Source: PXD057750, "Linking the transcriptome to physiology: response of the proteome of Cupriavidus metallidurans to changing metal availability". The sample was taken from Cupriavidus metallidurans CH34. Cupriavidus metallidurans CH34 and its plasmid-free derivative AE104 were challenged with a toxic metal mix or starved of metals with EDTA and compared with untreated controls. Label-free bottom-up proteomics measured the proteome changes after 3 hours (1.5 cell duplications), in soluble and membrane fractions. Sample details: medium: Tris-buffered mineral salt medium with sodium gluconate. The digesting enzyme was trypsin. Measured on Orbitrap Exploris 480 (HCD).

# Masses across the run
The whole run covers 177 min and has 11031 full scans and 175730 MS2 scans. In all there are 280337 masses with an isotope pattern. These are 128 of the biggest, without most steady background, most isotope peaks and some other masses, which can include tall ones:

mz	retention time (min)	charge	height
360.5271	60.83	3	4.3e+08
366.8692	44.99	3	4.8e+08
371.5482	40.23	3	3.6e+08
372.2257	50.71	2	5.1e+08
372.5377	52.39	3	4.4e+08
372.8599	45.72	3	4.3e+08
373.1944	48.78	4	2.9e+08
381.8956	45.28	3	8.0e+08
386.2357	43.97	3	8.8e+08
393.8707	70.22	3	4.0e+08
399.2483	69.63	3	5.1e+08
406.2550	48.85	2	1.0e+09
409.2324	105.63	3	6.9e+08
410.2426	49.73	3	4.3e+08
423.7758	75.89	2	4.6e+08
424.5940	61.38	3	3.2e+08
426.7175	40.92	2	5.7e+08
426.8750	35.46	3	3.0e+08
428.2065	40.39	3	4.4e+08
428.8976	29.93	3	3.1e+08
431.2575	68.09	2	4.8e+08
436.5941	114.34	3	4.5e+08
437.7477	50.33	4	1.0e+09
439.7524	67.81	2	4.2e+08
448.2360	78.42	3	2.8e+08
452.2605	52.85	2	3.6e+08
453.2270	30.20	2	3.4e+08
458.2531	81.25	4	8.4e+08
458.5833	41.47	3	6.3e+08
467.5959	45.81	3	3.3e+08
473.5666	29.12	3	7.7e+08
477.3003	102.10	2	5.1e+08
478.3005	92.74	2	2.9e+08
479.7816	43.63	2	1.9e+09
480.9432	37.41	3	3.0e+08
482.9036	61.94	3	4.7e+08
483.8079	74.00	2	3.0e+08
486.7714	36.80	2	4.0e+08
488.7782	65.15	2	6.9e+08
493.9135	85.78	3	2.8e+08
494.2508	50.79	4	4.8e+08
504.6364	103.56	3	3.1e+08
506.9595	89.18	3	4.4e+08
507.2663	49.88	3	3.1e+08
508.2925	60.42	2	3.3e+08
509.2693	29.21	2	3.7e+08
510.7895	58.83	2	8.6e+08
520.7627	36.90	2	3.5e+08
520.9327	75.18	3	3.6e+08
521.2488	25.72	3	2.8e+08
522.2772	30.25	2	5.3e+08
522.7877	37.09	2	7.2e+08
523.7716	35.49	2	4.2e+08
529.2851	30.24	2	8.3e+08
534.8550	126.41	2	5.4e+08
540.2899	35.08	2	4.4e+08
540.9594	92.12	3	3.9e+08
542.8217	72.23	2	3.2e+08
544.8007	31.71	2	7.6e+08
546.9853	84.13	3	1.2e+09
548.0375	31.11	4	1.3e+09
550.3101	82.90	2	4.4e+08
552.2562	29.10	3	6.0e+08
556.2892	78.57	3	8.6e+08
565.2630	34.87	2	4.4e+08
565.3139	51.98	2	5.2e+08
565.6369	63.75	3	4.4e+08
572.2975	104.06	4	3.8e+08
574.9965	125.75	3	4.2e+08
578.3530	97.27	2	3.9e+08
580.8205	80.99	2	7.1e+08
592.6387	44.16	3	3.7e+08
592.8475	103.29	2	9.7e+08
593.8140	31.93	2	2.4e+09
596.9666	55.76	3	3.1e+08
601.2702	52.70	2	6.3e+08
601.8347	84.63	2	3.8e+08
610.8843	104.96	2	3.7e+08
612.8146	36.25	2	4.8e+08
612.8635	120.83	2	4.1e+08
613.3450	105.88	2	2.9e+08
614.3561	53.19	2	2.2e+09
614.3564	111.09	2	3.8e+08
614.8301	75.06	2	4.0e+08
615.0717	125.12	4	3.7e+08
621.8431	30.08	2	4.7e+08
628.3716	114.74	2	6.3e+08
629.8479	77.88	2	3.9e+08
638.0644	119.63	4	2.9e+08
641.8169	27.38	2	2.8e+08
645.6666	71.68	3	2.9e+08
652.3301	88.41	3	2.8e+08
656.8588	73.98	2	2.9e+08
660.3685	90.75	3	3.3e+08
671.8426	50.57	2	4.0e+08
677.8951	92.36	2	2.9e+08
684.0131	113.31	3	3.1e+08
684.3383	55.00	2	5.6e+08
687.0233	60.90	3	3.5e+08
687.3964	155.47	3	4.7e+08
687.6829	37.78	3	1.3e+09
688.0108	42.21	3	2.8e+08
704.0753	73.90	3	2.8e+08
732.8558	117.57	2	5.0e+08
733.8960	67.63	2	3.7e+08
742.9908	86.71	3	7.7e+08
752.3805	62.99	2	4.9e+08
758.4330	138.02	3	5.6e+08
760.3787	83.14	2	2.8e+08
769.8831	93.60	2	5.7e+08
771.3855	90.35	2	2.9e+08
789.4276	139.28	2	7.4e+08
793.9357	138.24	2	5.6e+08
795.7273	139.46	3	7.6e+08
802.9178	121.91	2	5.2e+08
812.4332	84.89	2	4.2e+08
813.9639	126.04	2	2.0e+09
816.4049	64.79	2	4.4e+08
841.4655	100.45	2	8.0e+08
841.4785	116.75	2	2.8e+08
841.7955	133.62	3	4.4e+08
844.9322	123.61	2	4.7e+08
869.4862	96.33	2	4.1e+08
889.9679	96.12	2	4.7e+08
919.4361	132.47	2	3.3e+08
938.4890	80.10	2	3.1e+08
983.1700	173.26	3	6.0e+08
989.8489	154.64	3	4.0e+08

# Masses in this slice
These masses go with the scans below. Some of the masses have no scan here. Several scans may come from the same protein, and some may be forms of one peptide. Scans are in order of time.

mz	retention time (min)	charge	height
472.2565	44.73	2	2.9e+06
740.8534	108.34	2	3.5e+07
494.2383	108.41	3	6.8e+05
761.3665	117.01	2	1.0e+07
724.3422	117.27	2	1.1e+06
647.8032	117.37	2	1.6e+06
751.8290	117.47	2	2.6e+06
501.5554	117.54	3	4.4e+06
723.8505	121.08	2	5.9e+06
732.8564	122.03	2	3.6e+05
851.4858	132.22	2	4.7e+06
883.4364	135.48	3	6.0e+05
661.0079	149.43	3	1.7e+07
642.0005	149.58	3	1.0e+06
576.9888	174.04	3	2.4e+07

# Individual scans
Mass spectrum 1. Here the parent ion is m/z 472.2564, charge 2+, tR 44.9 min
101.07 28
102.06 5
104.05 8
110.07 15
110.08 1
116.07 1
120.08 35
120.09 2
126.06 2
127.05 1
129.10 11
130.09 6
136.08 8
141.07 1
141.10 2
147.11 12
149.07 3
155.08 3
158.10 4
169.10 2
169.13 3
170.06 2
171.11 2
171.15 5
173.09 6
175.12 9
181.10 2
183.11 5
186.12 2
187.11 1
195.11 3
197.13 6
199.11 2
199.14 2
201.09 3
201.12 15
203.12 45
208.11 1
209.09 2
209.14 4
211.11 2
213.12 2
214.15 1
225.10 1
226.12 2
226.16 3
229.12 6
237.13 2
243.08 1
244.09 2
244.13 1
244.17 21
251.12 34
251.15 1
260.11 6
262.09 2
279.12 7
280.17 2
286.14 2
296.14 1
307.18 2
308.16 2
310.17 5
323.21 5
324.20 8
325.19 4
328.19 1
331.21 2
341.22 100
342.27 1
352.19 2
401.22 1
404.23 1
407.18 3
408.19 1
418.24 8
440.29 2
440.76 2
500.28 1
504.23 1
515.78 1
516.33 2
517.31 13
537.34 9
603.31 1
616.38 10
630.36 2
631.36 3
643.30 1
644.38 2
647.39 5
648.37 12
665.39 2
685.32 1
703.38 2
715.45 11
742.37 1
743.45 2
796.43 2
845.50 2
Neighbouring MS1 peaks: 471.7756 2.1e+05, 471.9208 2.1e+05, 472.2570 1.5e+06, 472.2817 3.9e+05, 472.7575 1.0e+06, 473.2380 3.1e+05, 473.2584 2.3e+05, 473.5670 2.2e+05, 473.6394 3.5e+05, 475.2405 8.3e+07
Match: FMQPVPPK [0.99]
Fragment annotation: 147.11 [y1 +K]; 244.17 [y2 +P]; 341.22 [y3 +P]; 440.29 [y4 +V]; 537.34 [y5 +P]; 665.39 [y6 +Q]; 796.43 [y7 +M]; 279.12 [b2 +FM]; 407.18 [b3 +Q]; 504.23 [b4 +P]; 603.31 [b5 +V]; 129.10 [y1-H2O]; 130.09 [y1-NH3]; 226.16 [y2-H2O]; 323.21 [y3-H2O]; 648.37 [y6-NH3]; 251.12 [a2]; 169.13 [PV-CO internal]; 195.11 [PP internal]; 197.13 [PV internal]; 226.12 [QP internal]; 260.11 [MQ internal]; 325.19 [QPV internal]; 101.07 [immonium Q]; 104.05 [immonium M]; 120.08 [immonium F]

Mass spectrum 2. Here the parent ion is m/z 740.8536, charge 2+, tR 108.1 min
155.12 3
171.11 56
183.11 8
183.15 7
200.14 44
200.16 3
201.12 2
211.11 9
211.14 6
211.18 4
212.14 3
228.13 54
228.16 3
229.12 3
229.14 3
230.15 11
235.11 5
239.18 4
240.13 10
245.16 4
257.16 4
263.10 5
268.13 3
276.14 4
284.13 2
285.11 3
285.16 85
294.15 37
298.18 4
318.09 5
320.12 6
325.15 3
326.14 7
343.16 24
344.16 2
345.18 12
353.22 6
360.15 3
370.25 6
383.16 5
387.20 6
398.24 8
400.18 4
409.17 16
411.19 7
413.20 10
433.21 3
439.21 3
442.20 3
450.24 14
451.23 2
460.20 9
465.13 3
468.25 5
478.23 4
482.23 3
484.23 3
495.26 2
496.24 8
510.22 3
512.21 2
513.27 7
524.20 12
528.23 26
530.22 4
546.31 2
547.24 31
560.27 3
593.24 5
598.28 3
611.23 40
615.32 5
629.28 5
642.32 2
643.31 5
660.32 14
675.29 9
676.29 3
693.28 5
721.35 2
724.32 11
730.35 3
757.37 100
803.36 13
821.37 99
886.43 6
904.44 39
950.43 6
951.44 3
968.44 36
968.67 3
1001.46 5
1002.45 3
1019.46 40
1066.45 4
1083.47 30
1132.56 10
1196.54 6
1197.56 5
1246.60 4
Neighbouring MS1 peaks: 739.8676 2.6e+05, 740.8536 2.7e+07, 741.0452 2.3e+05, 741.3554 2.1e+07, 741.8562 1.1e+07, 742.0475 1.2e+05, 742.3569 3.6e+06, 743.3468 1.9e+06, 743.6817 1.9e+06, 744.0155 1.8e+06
Match: GLNLDFPLSDDM[Oxidation]K [0.99]
Fragment annotation: 294.15 [y2 +M[Oxidation]K]; 409.17 [y3 +D]; 524.20 [y4 +D]; 611.23 [y5 +S]; 724.32 [y6 +L]; 821.37 [y7 +P]; 411.19 [y7++]; 968.44 [y8 +F]; 1083.47 [y9 +D]; 171.11 [b2 +GL]; 285.16 [b3 +N]; 398.24 [b4 +L]; 513.27 [b5 +D]; 230.15 [y2-CH4SO]; 276.14 [y2-H2O]; 345.18 [y3-CH4SO]; 460.20 [y4-CH4SO]; 547.24 [y5-CH4SO]; 660.32 [y6-CH4SO]; 757.37 [y7-CH4SO]; 803.36 [y7-H2O]; 904.44 [y8-CH4SO]; 950.43 [y8-H2O]; 1019.46 [y9-CH4SO]; 1066.45 [y9-NH3]; 1246.60 [y11-CH4SO]; 268.13 [b3-NH3]; 495.26 [b5-H2O]; 496.24 [b5-NH3]; 642.32 [b6-H2O]; 643.31 [b6-NH3]; 257.16 [a3]; 370.25 [a4]; 183.11 [LS-H2O internal]; 183.15 [PL-CO internal]; 200.14 [LN-CO internal]; 201.12 [LS internal]; 211.14 [PL internal]; 228.13 [LN internal]; 235.11 [DF-CO internal]; 263.10 [DF internal]; 298.18 [PLS internal]; 318.09 [SDD internal]; 343.16 [NLD internal]; 360.15 [DFP internal]; 413.20 [PLSD internal]; 465.13 [SDDM[Oxidation] internal]; 528.23 [PLSDD internal]

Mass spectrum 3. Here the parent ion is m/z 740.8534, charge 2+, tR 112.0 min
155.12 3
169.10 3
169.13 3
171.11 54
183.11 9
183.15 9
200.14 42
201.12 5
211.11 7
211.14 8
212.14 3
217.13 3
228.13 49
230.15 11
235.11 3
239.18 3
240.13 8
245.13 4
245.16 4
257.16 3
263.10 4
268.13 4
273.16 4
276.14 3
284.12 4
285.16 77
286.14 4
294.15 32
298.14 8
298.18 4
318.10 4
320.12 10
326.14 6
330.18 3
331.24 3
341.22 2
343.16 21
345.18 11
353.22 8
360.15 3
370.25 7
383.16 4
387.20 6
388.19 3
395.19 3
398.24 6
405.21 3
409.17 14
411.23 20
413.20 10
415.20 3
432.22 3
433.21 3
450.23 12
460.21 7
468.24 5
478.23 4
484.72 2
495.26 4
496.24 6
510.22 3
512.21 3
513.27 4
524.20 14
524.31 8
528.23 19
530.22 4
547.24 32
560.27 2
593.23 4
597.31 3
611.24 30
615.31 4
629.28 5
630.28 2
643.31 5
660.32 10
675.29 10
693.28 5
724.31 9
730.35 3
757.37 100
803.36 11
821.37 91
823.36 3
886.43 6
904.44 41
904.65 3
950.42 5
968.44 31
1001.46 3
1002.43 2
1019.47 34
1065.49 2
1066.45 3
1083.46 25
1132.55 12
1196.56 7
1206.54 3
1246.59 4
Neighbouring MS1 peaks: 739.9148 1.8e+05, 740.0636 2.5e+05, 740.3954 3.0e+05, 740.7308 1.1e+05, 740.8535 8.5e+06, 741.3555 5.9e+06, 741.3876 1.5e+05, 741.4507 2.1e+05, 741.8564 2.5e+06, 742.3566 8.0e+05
The same precursor as scan 2, but 4 min later. The peaks in common include scan 2's y2, y3, y4, y5, y6, y7, y8 and y9.
Match: GLNLDFPLSDDM[Oxidation]K [0.99]
Fragment annotation: 294.15 [y2 +M[Oxidation]K]; 409.17 [y3 +D]; 524.20 [y4 +D]; 611.24 [y5 +S]; 724.31 [y6 +L]; 821.37 [y7 +P]; 968.44 [y8 +F]; 484.72 [y8++]; 1083.46 [y9 +D]; 1196.56 [y10 +L]; 171.11 [b2 +GL]; 285.16 [b3 +N]; 398.24 [b4 +L]; 513.27 [b5 +D]; 660.32 [b6 +F]; 230.15 [y2-CH4SO]; 276.14 [y2-H2O]; 345.18 [y3-CH4SO]; 460.21 [y4-CH4SO]; 547.24 [y5-CH4SO]; 593.23 [y5-H2O]; 757.37 [y7-CH4SO]; 803.36 [y7-H2O]; 904.44 [y8-CH4SO]; 950.42 [y8-H2O]; 1019.47 [y9-CH4SO]; 1066.45 [y9-NH3]; 1132.55 [y10-CH4SO]; 1246.59 [y11-CH4SO]; 268.13 [b3-NH3]; 495.26 [b5-H2O]; 496.24 [b5-NH3]; 643.31 [b6-NH3]; 257.16 [a3]; 370.25 [a4]; 298.18 [PLS internal]; 318.10 [SDD internal]; 341.22 [LNL internal]; 343.16 [NLD internal]; 360.15 [DFP internal]; 413.20 [PLSD internal]; 528.23 [PLSDD internal]

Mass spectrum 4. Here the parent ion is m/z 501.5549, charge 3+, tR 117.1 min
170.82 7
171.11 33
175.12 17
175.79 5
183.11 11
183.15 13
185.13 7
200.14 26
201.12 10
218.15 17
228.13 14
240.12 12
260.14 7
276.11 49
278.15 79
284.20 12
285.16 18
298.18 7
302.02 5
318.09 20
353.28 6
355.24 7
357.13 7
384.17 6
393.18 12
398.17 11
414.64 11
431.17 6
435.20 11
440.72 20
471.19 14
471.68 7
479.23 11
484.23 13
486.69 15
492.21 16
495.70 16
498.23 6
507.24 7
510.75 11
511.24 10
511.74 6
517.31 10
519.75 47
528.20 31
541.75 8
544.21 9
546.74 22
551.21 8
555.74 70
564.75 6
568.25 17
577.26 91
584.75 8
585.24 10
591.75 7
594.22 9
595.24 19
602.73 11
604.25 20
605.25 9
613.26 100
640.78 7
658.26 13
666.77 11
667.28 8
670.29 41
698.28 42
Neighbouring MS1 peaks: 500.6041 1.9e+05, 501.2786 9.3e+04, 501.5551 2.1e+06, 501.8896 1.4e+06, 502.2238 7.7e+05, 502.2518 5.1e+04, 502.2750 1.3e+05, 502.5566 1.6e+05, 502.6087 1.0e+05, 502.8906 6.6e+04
Match: GLNLDFPLSDDMK, carrying a calcium ion in place of two protons (+37.947 Da) at an undetermined site [0.90]
Fragment annotation: 278.15 [y2 +MK]; 393.18 [y3 +D]; 595.24 [y5 +SD]; 666.77 [y11++]; 171.11 [b2 +GL]; 285.16 [b3 +N]; 551.21 [b5 +LD[Cation:Ca]]; 698.28 [b6 +F]; 260.14 [y2-H2O]; 544.21 [y9-H2O++]; 658.26 [y11-NH3++]; 670.29 [a6]

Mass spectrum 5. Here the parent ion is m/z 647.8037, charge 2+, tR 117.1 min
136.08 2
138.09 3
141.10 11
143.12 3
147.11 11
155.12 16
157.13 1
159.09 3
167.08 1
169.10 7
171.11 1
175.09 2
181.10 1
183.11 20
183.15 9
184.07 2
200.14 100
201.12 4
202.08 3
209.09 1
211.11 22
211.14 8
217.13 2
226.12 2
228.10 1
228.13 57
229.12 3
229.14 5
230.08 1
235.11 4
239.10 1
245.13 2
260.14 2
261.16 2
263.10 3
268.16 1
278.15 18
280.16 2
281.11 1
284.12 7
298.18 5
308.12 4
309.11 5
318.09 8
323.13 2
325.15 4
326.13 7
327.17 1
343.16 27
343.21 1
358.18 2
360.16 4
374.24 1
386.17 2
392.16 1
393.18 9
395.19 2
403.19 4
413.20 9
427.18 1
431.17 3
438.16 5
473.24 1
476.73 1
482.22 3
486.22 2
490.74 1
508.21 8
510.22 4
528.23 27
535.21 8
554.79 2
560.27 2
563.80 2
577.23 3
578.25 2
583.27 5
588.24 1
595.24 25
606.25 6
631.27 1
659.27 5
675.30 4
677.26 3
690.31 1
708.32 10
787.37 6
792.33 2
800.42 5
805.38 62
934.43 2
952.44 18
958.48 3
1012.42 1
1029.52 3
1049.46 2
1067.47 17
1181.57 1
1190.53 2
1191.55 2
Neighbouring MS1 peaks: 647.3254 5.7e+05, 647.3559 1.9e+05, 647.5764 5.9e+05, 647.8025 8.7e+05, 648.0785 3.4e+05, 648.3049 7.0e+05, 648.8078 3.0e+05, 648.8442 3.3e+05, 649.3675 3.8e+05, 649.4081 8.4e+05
Relative to scan 4, the neutral mass is about 208.05 Da lighter. Shared peaks include scan 4's y2, y3 and y5. Shifted by that mass: that scan's b5 to 343.16 (b3 here).
Match: NLDFPLSDDMK [0.99]
Fragment annotation: 147.11 [y1 +K]; 278.15 [y2 +M]; 393.18 [y3 +D]; 508.21 [y4 +D]; 595.24 [y5 +S]; 708.32 [y6 +L]; 805.38 [y7 +P]; 403.19 [y7++]; 952.44 [y8 +F]; 476.73 [y8++]; 1067.47 [y9 +D]; 228.13 [b2 +NL]; 343.16 [b3 +D]; 260.14 [y2-H2O]; 577.23 [y5-H2O]; 690.31 [y6-H2O]; 787.37 [y7-H2O]; 934.43 [y8-H2O]; 1049.46 [y9-H2O]; 211.11 [b2-NH3]; 325.15 [b3-H2O]; 326.13 [b3-NH3]; 200.14 [a2]; 183.11 [LS-H2O internal]; 183.15 [PL-CO internal]; 201.12 [LS internal]; 211.14 [PL internal]; 217.13 [FP-CO internal]; 229.12 [LD internal]; 235.11 [DF-CO internal]; 245.13 [FP internal]; 263.10 [DF internal]; 280.16 [PLS-H2O internal]; 298.18 [PLS internal]; 318.09 [SDD internal]; 360.16 [DFP internal]; 413.20 [PLSD internal]; 431.17 [LSDD internal]; 473.24 [LDFP internal]; 528.23 [PLSDD internal]; 659.27 [PLSDDM internal]

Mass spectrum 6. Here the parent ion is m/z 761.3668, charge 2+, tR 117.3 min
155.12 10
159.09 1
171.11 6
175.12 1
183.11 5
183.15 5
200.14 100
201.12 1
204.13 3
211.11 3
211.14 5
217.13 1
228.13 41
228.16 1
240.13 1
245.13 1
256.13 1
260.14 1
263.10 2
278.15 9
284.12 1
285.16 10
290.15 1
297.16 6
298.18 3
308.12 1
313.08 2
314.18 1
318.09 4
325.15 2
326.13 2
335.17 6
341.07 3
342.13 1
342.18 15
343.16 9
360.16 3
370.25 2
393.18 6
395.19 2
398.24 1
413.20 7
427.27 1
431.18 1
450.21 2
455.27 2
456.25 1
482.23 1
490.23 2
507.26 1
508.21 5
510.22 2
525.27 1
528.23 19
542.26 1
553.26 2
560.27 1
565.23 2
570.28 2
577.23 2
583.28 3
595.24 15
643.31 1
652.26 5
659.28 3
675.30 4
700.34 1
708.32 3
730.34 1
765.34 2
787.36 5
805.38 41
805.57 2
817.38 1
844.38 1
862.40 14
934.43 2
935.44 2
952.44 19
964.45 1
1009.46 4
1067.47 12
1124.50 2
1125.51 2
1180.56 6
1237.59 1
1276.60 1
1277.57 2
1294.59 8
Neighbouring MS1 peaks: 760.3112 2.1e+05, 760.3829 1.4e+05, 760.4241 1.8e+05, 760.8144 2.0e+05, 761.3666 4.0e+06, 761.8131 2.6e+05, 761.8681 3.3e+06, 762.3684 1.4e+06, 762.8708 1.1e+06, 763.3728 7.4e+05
Compared with scan 4, the neutral mass is about 19.08 Da heavier. The peaks in common include that scan's y2, y3 and y5. Moved by the same mass: that scan's b5 to 570.28.
Match: [Carbamidomethyl]-GLNLDFPLSDDMK [0.60]
Fragment annotation: 278.15 [y2 +MK]; 393.18 [y3 +D]; 508.21 [y4 +D]; 595.24 [y5 +S]; 708.32 [y6 +L]; 805.38 [y7 +P]; 952.44 [y8 +F]; 1067.47 [y9 +D]; 1180.56 [y10 +L]; 1294.59 [y11 +N]; 228.13 [b2 +[Carbamidomethyl]-GL]; 342.18 [b3 +N]; 570.28 [b5 +LD]; 577.23 [y5-H2O]; 787.36 [y7-H2O]; 934.43 [y8-H2O]; 1277.57 [y11-NH3]; 325.15 [b3-NH3]; 553.26 [b5-NH3]; 200.14 [a2]; 314.18 [a3]; 183.11 [LS-H2O internal]; 183.15 [PL-CO internal]; 201.12 [LS internal]; 211.14 [PL internal]; 217.13 [FP-CO internal]; 245.13 [FP internal]; 263.10 [DF internal]; 298.18 [PLS internal]; 318.09 [SDD internal]; 343.16 [NLD internal]; 360.16 [DFP internal]; 413.20 [PLSD internal]; 431.18 [LSDD internal]; 456.25 [LNLD internal]; 490.23 [NLDF internal]; 528.23 [PLSDD internal]; 935.44 [y8-H2O isotope]

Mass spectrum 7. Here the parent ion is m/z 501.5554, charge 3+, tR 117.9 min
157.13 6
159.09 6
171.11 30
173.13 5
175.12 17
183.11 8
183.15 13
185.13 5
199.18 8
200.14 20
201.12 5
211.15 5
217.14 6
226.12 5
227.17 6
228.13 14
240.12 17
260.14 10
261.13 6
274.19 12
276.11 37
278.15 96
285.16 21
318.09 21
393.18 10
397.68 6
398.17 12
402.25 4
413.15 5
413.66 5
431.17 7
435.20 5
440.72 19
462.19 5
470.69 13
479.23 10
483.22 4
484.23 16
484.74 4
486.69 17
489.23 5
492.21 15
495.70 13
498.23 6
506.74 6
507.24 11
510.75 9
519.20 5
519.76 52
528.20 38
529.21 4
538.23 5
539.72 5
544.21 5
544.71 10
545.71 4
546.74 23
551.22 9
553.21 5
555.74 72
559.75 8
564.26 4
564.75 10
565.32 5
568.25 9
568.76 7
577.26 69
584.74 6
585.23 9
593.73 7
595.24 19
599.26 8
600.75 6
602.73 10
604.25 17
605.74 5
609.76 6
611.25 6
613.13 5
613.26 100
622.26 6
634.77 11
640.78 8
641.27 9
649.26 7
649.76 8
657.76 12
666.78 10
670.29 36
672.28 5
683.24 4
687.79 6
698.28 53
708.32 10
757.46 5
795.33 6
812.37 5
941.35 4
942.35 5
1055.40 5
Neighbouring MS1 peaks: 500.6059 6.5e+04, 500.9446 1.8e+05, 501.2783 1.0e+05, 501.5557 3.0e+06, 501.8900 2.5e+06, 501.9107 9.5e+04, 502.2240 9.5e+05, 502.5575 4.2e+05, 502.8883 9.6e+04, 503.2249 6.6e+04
The same precursor as scan 4. Recurring here: scan 4's b2, b3, b5, b6, y2, y3, y5 and y11++.
Match: GLNLDFPLSDDMK and a calcium ion in place of two protons (+37.947 Da), position not fixed by the fragments [0.90]
Fragment annotation: 278.15 [y2 +MK]; 393.18 [y3 +D]; 595.24 [y5 +SD]; 708.32 [y6 +L]; 553.21 [y9++ +D[Cation:Ca]FP]; 609.76 [y10++ +L]; 666.78 [y11++ +N]; 171.11 [b2 +GL]; 285.16 [b3 +N]; 551.22 [b5 +LD[Cation:Ca]]; 698.28 [b6 +F]; 795.33 [b7 +P]; 260.14 [y2-H2O]; 261.13 [y2-NH3]; 544.21 [y9-H2O++]; 544.71 [y9-NH3++]; 600.75 [y10-H2O++]; 657.76 [y11-H2O++]; 670.29 [a6]; 318.09 [SDD internal]

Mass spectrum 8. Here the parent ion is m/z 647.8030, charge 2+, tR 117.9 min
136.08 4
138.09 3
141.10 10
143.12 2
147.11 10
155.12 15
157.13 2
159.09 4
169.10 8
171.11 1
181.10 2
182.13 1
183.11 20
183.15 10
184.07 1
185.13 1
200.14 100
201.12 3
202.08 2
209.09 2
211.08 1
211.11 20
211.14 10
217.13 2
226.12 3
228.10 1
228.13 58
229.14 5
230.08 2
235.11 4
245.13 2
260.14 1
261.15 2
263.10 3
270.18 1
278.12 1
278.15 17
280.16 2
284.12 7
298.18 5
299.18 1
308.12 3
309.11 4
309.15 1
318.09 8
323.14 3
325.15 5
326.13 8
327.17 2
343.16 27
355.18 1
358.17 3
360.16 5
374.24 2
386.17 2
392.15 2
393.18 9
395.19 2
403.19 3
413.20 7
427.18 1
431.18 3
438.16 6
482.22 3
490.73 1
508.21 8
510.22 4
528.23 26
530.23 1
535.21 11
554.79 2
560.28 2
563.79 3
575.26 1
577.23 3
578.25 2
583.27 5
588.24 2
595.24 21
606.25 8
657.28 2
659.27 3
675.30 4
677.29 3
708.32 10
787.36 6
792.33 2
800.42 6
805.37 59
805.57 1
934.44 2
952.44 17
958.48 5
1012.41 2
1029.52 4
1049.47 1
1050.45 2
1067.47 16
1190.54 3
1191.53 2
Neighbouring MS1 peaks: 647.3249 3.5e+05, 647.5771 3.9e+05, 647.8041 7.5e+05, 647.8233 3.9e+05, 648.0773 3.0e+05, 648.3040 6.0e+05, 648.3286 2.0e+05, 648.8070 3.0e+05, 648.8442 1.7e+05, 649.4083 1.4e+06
Same precursor as scan 5. Recurring here: that scan's y3, y4, y5, y6, y7, y7++, y8 and y9.
Match: NLDFPLSDDMK [0.99]
Fragment annotation: 147.11 [y1 +K]; 278.15 [y2 +M]; 393.18 [y3 +D]; 508.21 [y4 +D]; 595.24 [y5 +S]; 708.32 [y6 +L]; 805.37 [y7 +P]; 403.19 [y7++]; 952.44 [y8 +F]; 1067.47 [y9 +D]; 228.13 [b2 +NL]; 343.16 [b3 +D]; 260.14 [y2-H2O]; 577.23 [y5-H2O]; 787.36 [y7-H2O]; 934.44 [y8-H2O]; 211.11 [b2-NH3]; 325.15 [b3-H2O]; 326.13 [b3-NH3]; 200.14 [a2]; 183.11 [LS-H2O internal]; 183.15 [PL-CO internal]; 201.12 [LS internal]; 211.14 [PL internal]; 217.13 [FP-CO internal]; 235.11 [DF-CO internal]; 245.13 [FP internal]; 263.10 [DF internal]; 280.16 [PLS-H2O internal]; 298.18 [PLS internal]; 318.09 [SDD internal]; 360.16 [DFP internal]; 413.20 [PLSD internal]; 431.18 [LSDD internal]; 528.23 [PLSDD internal]; 659.27 [PLSDDM internal]

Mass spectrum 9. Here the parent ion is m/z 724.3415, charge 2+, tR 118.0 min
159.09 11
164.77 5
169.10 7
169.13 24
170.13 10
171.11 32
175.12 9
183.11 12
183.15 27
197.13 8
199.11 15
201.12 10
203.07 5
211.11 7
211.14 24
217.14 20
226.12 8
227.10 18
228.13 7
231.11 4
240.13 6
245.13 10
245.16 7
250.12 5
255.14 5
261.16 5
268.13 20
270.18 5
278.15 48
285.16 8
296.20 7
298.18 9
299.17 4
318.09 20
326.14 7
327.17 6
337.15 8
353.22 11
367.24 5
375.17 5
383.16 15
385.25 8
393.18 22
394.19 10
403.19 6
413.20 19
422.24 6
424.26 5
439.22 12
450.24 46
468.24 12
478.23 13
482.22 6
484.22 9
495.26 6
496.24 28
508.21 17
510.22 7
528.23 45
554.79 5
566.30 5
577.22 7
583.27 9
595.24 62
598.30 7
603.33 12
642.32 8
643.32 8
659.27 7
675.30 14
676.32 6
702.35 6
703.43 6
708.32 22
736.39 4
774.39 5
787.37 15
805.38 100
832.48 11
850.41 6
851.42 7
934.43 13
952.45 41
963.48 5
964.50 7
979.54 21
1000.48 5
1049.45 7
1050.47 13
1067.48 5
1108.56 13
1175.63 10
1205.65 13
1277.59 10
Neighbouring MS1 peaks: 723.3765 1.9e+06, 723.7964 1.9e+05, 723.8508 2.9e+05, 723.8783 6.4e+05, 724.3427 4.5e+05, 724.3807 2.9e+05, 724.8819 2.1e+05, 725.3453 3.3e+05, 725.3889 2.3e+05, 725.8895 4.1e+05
Against scan 4, the neutral mass is about 54.97 Da lighter. The peaks in common include scan 4's b2, y2, y3 and y5. Shifted by that mass: that scan's b5 to 496.24.
Match: GLN[Ammonia-loss]LDFPLSDDMK [0.75]
Fragment annotation: 278.15 [y2 +MK]; 393.18 [y3 +D]; 508.21 [y4 +D]; 595.24 [y5 +S]; 708.32 [y6 +L]; 805.38 [y7 +P]; 403.19 [y7++]; 952.45 [y8 +F]; 1067.48 [y9 +D]; 1277.59 [y11 +N[Ammonia-loss]L]; 171.11 [b2 +GL]; 268.13 [b3 +N[Ammonia-loss]]; 496.24 [b5 +LD]; 375.17 [y3-H2O]; 577.22 [y5-H2O]; 787.37 [y7-H2O]; 934.43 [y8-H2O]; 1049.45 [y9-H2O]; 250.12 [b3-H2O]; 478.23 [b5-H2O]; 240.13 [a3]; 468.24 [a5]; 183.11 [LN[Ammonia-loss]-CO internal]; 183.15 [PL-CO internal]; 201.12 [LS internal]; 203.07 [SD internal]; 211.11 [LN[Ammonia-loss] internal]; 211.14 [PL internal]; 298.18 [PLS internal]; 318.09 [SDD internal]; 326.14 [N[Ammonia-loss]LD internal]; 413.20 [PLSD internal]; 439.22 [LN[Ammonia-loss]LD internal]; 528.23 [PLSDD internal]; 659.27 [PLSDDM internal]

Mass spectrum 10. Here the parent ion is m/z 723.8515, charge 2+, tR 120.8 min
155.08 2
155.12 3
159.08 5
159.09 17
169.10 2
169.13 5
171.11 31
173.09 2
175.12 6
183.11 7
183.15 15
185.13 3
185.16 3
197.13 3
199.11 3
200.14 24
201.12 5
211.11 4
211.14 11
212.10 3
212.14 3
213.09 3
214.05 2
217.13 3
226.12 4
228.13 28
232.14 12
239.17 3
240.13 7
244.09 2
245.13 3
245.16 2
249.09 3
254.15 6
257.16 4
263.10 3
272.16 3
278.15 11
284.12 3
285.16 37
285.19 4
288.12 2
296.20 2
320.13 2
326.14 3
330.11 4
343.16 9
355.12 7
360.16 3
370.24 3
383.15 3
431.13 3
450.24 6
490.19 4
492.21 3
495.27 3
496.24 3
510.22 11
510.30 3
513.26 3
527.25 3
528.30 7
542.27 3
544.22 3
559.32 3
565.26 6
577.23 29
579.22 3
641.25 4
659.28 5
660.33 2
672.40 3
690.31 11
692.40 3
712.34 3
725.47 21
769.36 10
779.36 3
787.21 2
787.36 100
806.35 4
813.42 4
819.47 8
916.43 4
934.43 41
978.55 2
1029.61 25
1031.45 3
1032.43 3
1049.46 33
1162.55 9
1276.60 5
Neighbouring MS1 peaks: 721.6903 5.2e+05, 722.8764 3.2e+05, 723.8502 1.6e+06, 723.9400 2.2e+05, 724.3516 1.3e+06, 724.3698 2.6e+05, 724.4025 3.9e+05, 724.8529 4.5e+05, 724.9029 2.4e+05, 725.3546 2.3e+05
Match: GLNLDFPLSD[Dehydrated]DMK [0.45]; alternatively GLNLDFPLSDD[Dehydrated]MK [0.45]
Too few site-determining ions to place the modification firmly.
Fragment annotation for the first candidate: 278.15 [y2 +MK]; 490.19 [y4 +D[Dehydrated]D]; 577.23 [y5 +S]; 690.31 [y6 +L]; 787.36 [y7 +P]; 934.43 [y8 +F]; 1049.46 [y9 +D]; 1162.55 [y10 +L]; 171.11 [b2 +GL]; 285.16 [b3 +N]; 513.26 [b5 +LD]; 660.33 [b6 +F]; 769.36 [y7-H2O]; 916.43 [y8-H2O]; 1031.45 [y9-H2O]; 1032.43 [y9-NH3]; 496.24 [b5-NH3]; 257.16 [a3]; 183.11 [LS-H2O internal]; 183.15 [PL-CO internal]; 200.14 [LN-CO internal]; 201.12 [LS internal]; 211.14 [PL internal]; 228.13 [LN internal]; 263.10 [DF internal]; 343.16 [NLD internal]; 360.16 [DFP internal]; 510.22 [PLSD[Dehydrated]D internal]; 641.25 [PLSD[Dehydrated]DM internal]; 212.14 [PL internal isotope]

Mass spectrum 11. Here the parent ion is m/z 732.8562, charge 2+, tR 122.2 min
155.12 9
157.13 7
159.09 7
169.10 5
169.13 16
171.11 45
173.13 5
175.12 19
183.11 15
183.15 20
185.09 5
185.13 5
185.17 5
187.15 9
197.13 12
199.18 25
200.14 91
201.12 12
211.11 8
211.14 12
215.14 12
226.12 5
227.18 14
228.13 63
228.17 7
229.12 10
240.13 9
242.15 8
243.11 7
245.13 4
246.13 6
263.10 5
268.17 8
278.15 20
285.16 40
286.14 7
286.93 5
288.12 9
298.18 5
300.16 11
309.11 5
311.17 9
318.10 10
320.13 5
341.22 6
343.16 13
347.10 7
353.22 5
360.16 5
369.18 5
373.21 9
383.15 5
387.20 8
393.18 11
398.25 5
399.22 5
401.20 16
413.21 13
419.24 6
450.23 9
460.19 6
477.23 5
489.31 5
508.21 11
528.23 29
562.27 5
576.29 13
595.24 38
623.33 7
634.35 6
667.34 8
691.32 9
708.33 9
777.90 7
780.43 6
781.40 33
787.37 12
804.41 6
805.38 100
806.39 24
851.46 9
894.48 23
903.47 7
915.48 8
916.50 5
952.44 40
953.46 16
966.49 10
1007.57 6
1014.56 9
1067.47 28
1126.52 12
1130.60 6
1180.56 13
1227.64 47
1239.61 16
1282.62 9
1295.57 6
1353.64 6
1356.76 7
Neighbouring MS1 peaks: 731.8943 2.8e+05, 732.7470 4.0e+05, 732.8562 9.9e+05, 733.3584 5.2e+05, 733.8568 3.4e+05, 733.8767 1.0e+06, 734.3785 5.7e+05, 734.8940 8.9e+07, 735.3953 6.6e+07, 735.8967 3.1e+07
Relative to scan 3, this peptide measures about 15.99 Da lighter. Recurring here: scan 3's b2 and b3. Moved by the same mass: that scan's y2 to 278.15, y3 to 393.18, y4 to 508.21, y5 to 595.24, y6 to 708.33.
Match: GLNLDFPLSDDMK [0.99]
Fragment annotation: 278.15 [y2 +MK]; 393.18 [y3 +D]; 508.21 [y4 +D]; 595.24 [y5 +S]; 708.33 [y6 +L]; 805.38 [y7 +P]; 952.44 [y8 +F]; 1067.47 [y9 +D]; 1180.56 [y10 +L]; 171.11 [b2 +GL]; 285.16 [b3 +N]; 787.37 [y7-H2O]; 298.18 [PLS internal]; 318.10 [SDD internal]; 341.22 [LNL internal]; 343.16 [NLD internal]; 528.23 [PLSDD internal]

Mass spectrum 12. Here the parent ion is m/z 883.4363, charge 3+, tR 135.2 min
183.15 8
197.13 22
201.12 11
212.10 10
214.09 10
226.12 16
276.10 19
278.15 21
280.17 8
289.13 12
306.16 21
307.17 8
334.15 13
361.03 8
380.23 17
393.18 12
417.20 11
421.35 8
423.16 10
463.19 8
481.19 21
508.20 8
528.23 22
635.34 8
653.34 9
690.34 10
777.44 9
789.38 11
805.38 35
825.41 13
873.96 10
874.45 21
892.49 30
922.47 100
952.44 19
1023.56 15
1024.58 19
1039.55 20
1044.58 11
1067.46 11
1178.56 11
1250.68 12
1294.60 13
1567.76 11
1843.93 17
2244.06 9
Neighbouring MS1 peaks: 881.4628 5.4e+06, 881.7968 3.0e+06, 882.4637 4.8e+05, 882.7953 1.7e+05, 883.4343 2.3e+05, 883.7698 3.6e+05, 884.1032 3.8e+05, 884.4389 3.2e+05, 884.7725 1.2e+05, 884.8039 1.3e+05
Relative to scan 11, this peptide measures about 1183.59 Da heavier. Shared peaks include that scan's y2, y3, y4 and y8.
Match: WFM[Oxidation]QPVPPK[Carbamidomethyl]GLNLDFPLSDDMK [0.70]
Fragment annotation: 278.15 [y2 +MK]; 393.18 [y3 +D]; 508.20 [y4 +D]; 952.44 [y8]; 1294.60 [y11 +NLD]; 825.41 [y14++ +K[Carbamidomethyl]GL]; 334.15 [b2 +WF]; 481.19 [b3 +M[Oxidation]]; 805.38 [b6 +QPV]; 1843.93 [b15]; 922.47 [b15++]; 417.20 [b3-CH4SO]; 306.16 [a2]; 197.13 [PV internal]; 201.12 [LS internal]; 226.12 [QP internal]; 276.10 [M[Oxidation]Q internal]; 380.23 [PPK[Carbamidomethyl] internal]

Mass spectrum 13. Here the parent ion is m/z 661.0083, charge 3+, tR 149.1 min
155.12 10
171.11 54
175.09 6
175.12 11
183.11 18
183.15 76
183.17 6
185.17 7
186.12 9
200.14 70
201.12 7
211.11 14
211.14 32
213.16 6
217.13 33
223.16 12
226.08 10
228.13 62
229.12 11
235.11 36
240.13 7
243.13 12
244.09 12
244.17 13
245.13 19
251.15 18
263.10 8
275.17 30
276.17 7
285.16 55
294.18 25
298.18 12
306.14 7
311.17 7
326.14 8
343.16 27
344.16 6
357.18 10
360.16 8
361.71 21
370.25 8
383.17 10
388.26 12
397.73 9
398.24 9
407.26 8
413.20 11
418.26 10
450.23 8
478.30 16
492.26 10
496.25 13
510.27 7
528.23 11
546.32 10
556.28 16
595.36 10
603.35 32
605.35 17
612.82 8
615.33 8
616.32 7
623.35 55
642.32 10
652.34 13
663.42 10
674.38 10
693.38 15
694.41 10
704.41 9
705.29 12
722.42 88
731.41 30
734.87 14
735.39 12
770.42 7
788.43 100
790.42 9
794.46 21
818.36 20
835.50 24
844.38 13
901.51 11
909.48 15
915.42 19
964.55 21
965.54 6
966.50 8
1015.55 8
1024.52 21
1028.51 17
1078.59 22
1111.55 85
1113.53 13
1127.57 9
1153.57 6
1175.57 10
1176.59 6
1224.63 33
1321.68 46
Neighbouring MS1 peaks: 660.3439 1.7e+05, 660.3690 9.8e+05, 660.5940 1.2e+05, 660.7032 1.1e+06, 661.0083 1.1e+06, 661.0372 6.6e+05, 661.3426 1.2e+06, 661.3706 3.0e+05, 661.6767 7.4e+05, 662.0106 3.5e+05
Against scan 11, the neutral mass is about 516.31 Da heavier. Recurring here: that scan's b2 and b3. Shifted by that mass: scan 11's y2 to 794.46 (y6 here), y3 to 909.48 (y7 here), y4 to 1024.52 (y8 here), y5 to 1111.55 (y9 here), y6 to 1224.63 (y10 here).
Match: GLNLDFPLSDDMK[Carbamidomethyl]ALFK [0.90]
Fragment annotation: 294.18 [y2 +FK]; 407.26 [y3 +L]; 478.30 [y4 +A]; 663.42 [y5 +K[Carbamidomethyl]]; 794.46 [y6 +M]; 397.73 [y6++]; 909.48 [y7 +D]; 1024.52 [y8 +D]; 1111.55 [y9 +S]; 556.28 [y9++]; 1224.63 [y10 +L]; 612.82 [y10++]; 1321.68 [y11 +P]; 734.87 [y12++ +F]; 171.11 [b2 +GL]; 285.16 [b3 +N]; 398.24 [b4 +L]; 276.17 [y2-H2O]; 652.34 [y11-H2O++]; 642.32 [b6-H2O]; 370.25 [a4]; 298.18 [PLS internal]; 343.16 [NLD internal]; 360.16 [DFP internal]; 413.20 [PLSD internal]; 528.23 [PLSDD internal]

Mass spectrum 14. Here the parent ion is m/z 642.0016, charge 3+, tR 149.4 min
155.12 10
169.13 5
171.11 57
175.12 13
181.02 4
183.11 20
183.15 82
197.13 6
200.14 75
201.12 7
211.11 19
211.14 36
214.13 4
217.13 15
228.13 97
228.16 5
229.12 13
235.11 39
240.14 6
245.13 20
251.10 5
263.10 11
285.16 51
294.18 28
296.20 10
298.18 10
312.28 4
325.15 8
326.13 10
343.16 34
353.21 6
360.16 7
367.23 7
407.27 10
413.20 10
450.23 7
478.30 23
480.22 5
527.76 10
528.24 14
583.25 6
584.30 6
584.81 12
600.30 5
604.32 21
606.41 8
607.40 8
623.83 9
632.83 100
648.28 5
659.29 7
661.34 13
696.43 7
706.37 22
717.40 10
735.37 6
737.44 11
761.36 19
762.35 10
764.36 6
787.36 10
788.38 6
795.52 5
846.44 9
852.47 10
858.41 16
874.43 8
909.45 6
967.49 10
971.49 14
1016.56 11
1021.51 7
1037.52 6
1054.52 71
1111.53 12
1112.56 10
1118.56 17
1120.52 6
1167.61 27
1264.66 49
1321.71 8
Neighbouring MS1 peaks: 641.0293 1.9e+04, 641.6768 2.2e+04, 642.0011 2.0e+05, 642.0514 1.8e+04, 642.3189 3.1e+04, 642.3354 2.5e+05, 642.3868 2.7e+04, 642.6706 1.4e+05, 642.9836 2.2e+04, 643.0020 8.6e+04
Against scan 13, the neutral mass is about 57.02 Da lighter. The peaks in common include that scan's b2, b3, y2, y3 and y4. Shifted by that mass, divided by the ion's charge: scan 13's y6 to 737.44, y7 to 852.47, y8 to 967.49, y9 to 1054.52, y9++ to 527.76.
Match: GLNLDFPLSDDMKALFK [0.99]
Fragment annotation: 294.18 [y2 +FK]; 407.27 [y3 +L]; 478.30 [y4 +A]; 737.44 [y6 +MK]; 852.47 [y7 +D]; 967.49 [y8 +D]; 1054.52 [y9 +S]; 527.76 [y9++]; 1167.61 [y10 +L]; 584.30 [y10++]; 1264.66 [y11 +P]; 632.83 [y11++]; 706.37 [y12++ +F]; 171.11 [b2 +GL]; 285.16 [b3 +N]; 623.83 [y11-H2O++]; 298.18 [PLS internal]; 343.16 [NLD internal]; 360.16 [DFP internal]; 413.20 [PLSD internal]

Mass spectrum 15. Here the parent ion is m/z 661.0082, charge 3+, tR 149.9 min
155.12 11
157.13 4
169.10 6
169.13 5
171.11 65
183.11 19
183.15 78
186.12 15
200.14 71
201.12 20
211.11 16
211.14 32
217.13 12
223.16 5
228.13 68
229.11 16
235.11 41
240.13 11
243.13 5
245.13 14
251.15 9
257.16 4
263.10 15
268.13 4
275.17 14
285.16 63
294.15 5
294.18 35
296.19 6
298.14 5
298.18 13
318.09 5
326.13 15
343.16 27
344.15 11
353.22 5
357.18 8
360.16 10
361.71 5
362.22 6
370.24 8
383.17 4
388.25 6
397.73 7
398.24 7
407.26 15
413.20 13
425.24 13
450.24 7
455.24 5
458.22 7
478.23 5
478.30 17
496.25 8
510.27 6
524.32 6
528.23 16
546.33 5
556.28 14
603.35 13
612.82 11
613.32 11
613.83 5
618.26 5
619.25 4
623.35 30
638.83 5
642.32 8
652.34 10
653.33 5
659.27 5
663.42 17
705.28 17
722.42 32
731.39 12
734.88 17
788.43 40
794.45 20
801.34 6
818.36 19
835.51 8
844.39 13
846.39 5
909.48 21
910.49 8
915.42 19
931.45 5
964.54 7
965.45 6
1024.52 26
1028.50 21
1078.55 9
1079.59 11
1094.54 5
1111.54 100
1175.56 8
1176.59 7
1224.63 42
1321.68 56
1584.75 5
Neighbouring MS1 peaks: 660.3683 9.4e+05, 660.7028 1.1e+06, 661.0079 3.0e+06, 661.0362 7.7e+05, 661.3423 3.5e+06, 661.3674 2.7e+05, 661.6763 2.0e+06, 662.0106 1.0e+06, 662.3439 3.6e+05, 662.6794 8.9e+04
Same precursor as scan 13. Shared peaks include scan 13's y7, y8, y9, y9++, y10, y10++, y11 and y12++.
Match: GLNLDFPLSDDMK[Carbamidomethyl]ALFK [0.90]
Fragment annotation: 294.18 [y2 +FK]; 407.26 [y3 +L]; 478.30 [y4 +A]; 663.42 [y5 +K[Carbamidomethyl]]; 794.45 [y6 +M]; 397.73 [y6++]; 909.48 [y7 +D]; 455.24 [y7++]; 1024.52 [y8 +D]; 1111.54 [y9 +S]; 556.28 [y9++]; 1224.63 [y10 +L]; 612.82 [y10++]; 1321.68 [y11 +P]; 734.88 [y12++ +F]; 171.11 [b2 +GL]; 285.16 [b3 +N]; 398.24 [b4 +L]; 652.34 [y11-H2O++]; 268.13 [b3-NH3]; 642.32 [b6-H2O]; 257.16 [a3]; 370.24 [a4]; 298.18 [PLS internal]; 318.09 [SDD internal]; 343.16 [NLD internal]; 360.16 [DFP internal]; 413.20 [PLSD internal]; 659.27 [PLSDDM internal]; 613.32 [y10++ isotope]

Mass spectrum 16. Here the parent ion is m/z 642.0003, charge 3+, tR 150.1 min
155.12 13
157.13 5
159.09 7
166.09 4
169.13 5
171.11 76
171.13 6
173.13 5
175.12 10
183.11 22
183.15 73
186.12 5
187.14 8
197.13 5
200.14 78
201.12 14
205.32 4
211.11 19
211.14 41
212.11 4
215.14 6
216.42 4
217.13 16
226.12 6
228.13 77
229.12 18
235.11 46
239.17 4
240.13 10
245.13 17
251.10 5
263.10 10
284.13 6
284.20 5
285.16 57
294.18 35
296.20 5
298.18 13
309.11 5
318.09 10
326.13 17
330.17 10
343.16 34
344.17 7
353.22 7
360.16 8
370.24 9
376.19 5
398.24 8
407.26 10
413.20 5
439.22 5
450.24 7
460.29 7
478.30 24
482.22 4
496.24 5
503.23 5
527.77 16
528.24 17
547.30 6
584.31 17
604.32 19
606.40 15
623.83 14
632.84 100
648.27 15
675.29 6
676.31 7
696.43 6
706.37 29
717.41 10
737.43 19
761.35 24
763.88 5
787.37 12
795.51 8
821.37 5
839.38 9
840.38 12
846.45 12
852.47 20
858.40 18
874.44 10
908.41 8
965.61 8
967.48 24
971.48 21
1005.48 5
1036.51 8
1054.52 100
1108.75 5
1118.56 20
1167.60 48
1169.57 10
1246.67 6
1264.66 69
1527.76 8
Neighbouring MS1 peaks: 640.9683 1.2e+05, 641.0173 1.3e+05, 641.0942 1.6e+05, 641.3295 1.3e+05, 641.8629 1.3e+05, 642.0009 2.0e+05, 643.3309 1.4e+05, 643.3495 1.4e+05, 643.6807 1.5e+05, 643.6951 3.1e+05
Same precursor as scan 14. The peaks in common include that scan's y8, y9, y9++, y10, y10++, y11, y11++ and y12++.
Match: GLNLDFPLSDDMKALFK [0.99]
Fragment annotation: 294.18 [y2 +FK]; 407.26 [y3 +L]; 478.30 [y4 +A]; 606.40 [y5 +K]; 737.43 [y6 +M]; 852.47 [y7 +D]; 967.48 [y8 +D]; 1054.52 [y9 +S]; 527.77 [y9++]; 1167.60 [y10 +L]; 584.31 [y10++]; 1264.66 [y11 +P]; 632.84 [y11++]; 706.37 [y12++ +F]; 763.88 [y13++ +D]; 171.11 [b2 +GL]; 285.16 [b3 +N]; 398.24 [b4 +L]; 460.29 [y4-H2O]; 1036.51 [y9-H2O]; 1246.67 [y11-H2O]; 623.83 [y11-H2O++]; 496.24 [b5-NH3]; 370.24 [a4]; 173.13 [LS-CO internal]; 183.11 [LS-H2O internal]; 183.15 [PL-CO internal]; 200.14 [KA internal]; 201.12 [LS internal]; 211.14 [PL internal]; 217.13 [FP-CO internal]; 228.13 [LN internal]; 229.12 [LD internal]; 235.11 [DF-CO internal]; 245.13 [FP internal]; 263.10 [DF internal]; 298.18 [PLS internal]; 318.09 [SDD internal]; 343.16 [NLD internal]; 360.16 [DFP internal]; 376.19 [LDF internal]; 413.20 [PLSD internal]

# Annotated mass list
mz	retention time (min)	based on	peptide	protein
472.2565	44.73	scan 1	FMQPVPPK	gltI
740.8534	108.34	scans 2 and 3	GLNLDFPLSDDM[Oxidation]K	gltI
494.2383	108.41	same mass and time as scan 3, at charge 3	GLNLDFPLSDDM[Oxidation]K	gltI
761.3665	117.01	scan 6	[Carbamidomethyl]-GLNLDFPLSDDMK (uncertain)	gltI, if the peptide is right
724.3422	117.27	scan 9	GLN[Ammonia-loss]LDFPLSDDMK (uncertain)	gltI, if the peptide is right
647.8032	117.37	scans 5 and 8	NLDFPLSDDMK	gltI
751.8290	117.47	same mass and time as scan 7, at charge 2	GLNLDFPLSDDMK, carrying a calcium ion in place of two protons (+37.947 Da) at an undetermined site	gltI
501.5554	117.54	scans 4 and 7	GLNLDFPLSDDMK plus a calcium ion in place of two protons (+37.947 Da), site not determined	gltI
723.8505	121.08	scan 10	GLNLDFPLSD[Dehydrated]DMK (site uncertain)	gltI
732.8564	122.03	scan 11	GLNLDFPLSDDMK	gltI
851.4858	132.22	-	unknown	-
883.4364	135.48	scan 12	WFM[Oxidation]QPVPPK[Carbamidomethyl]GLNLDFPLSDDMK (uncertain)	gltI, if the peptide is right
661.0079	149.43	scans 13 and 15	GLNLDFPLSDDMK[Carbamidomethyl]ALFK	gltI
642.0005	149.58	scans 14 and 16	GLNLDFPLSDDMKALFK	gltI
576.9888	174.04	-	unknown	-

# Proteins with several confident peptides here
- Scans 1, 2, 3, 4, 5, 7, 8, 10, 11, 13, 14, 15 and 16: 4 peptides of Glutamate and aspartate transporter subunit periplasmic-binding component of ABC superfamily (gltI, Q1LRE1). These scans cover residues 267-291 of its 299 residues. Scans 6, 9 and 12 may belong here too.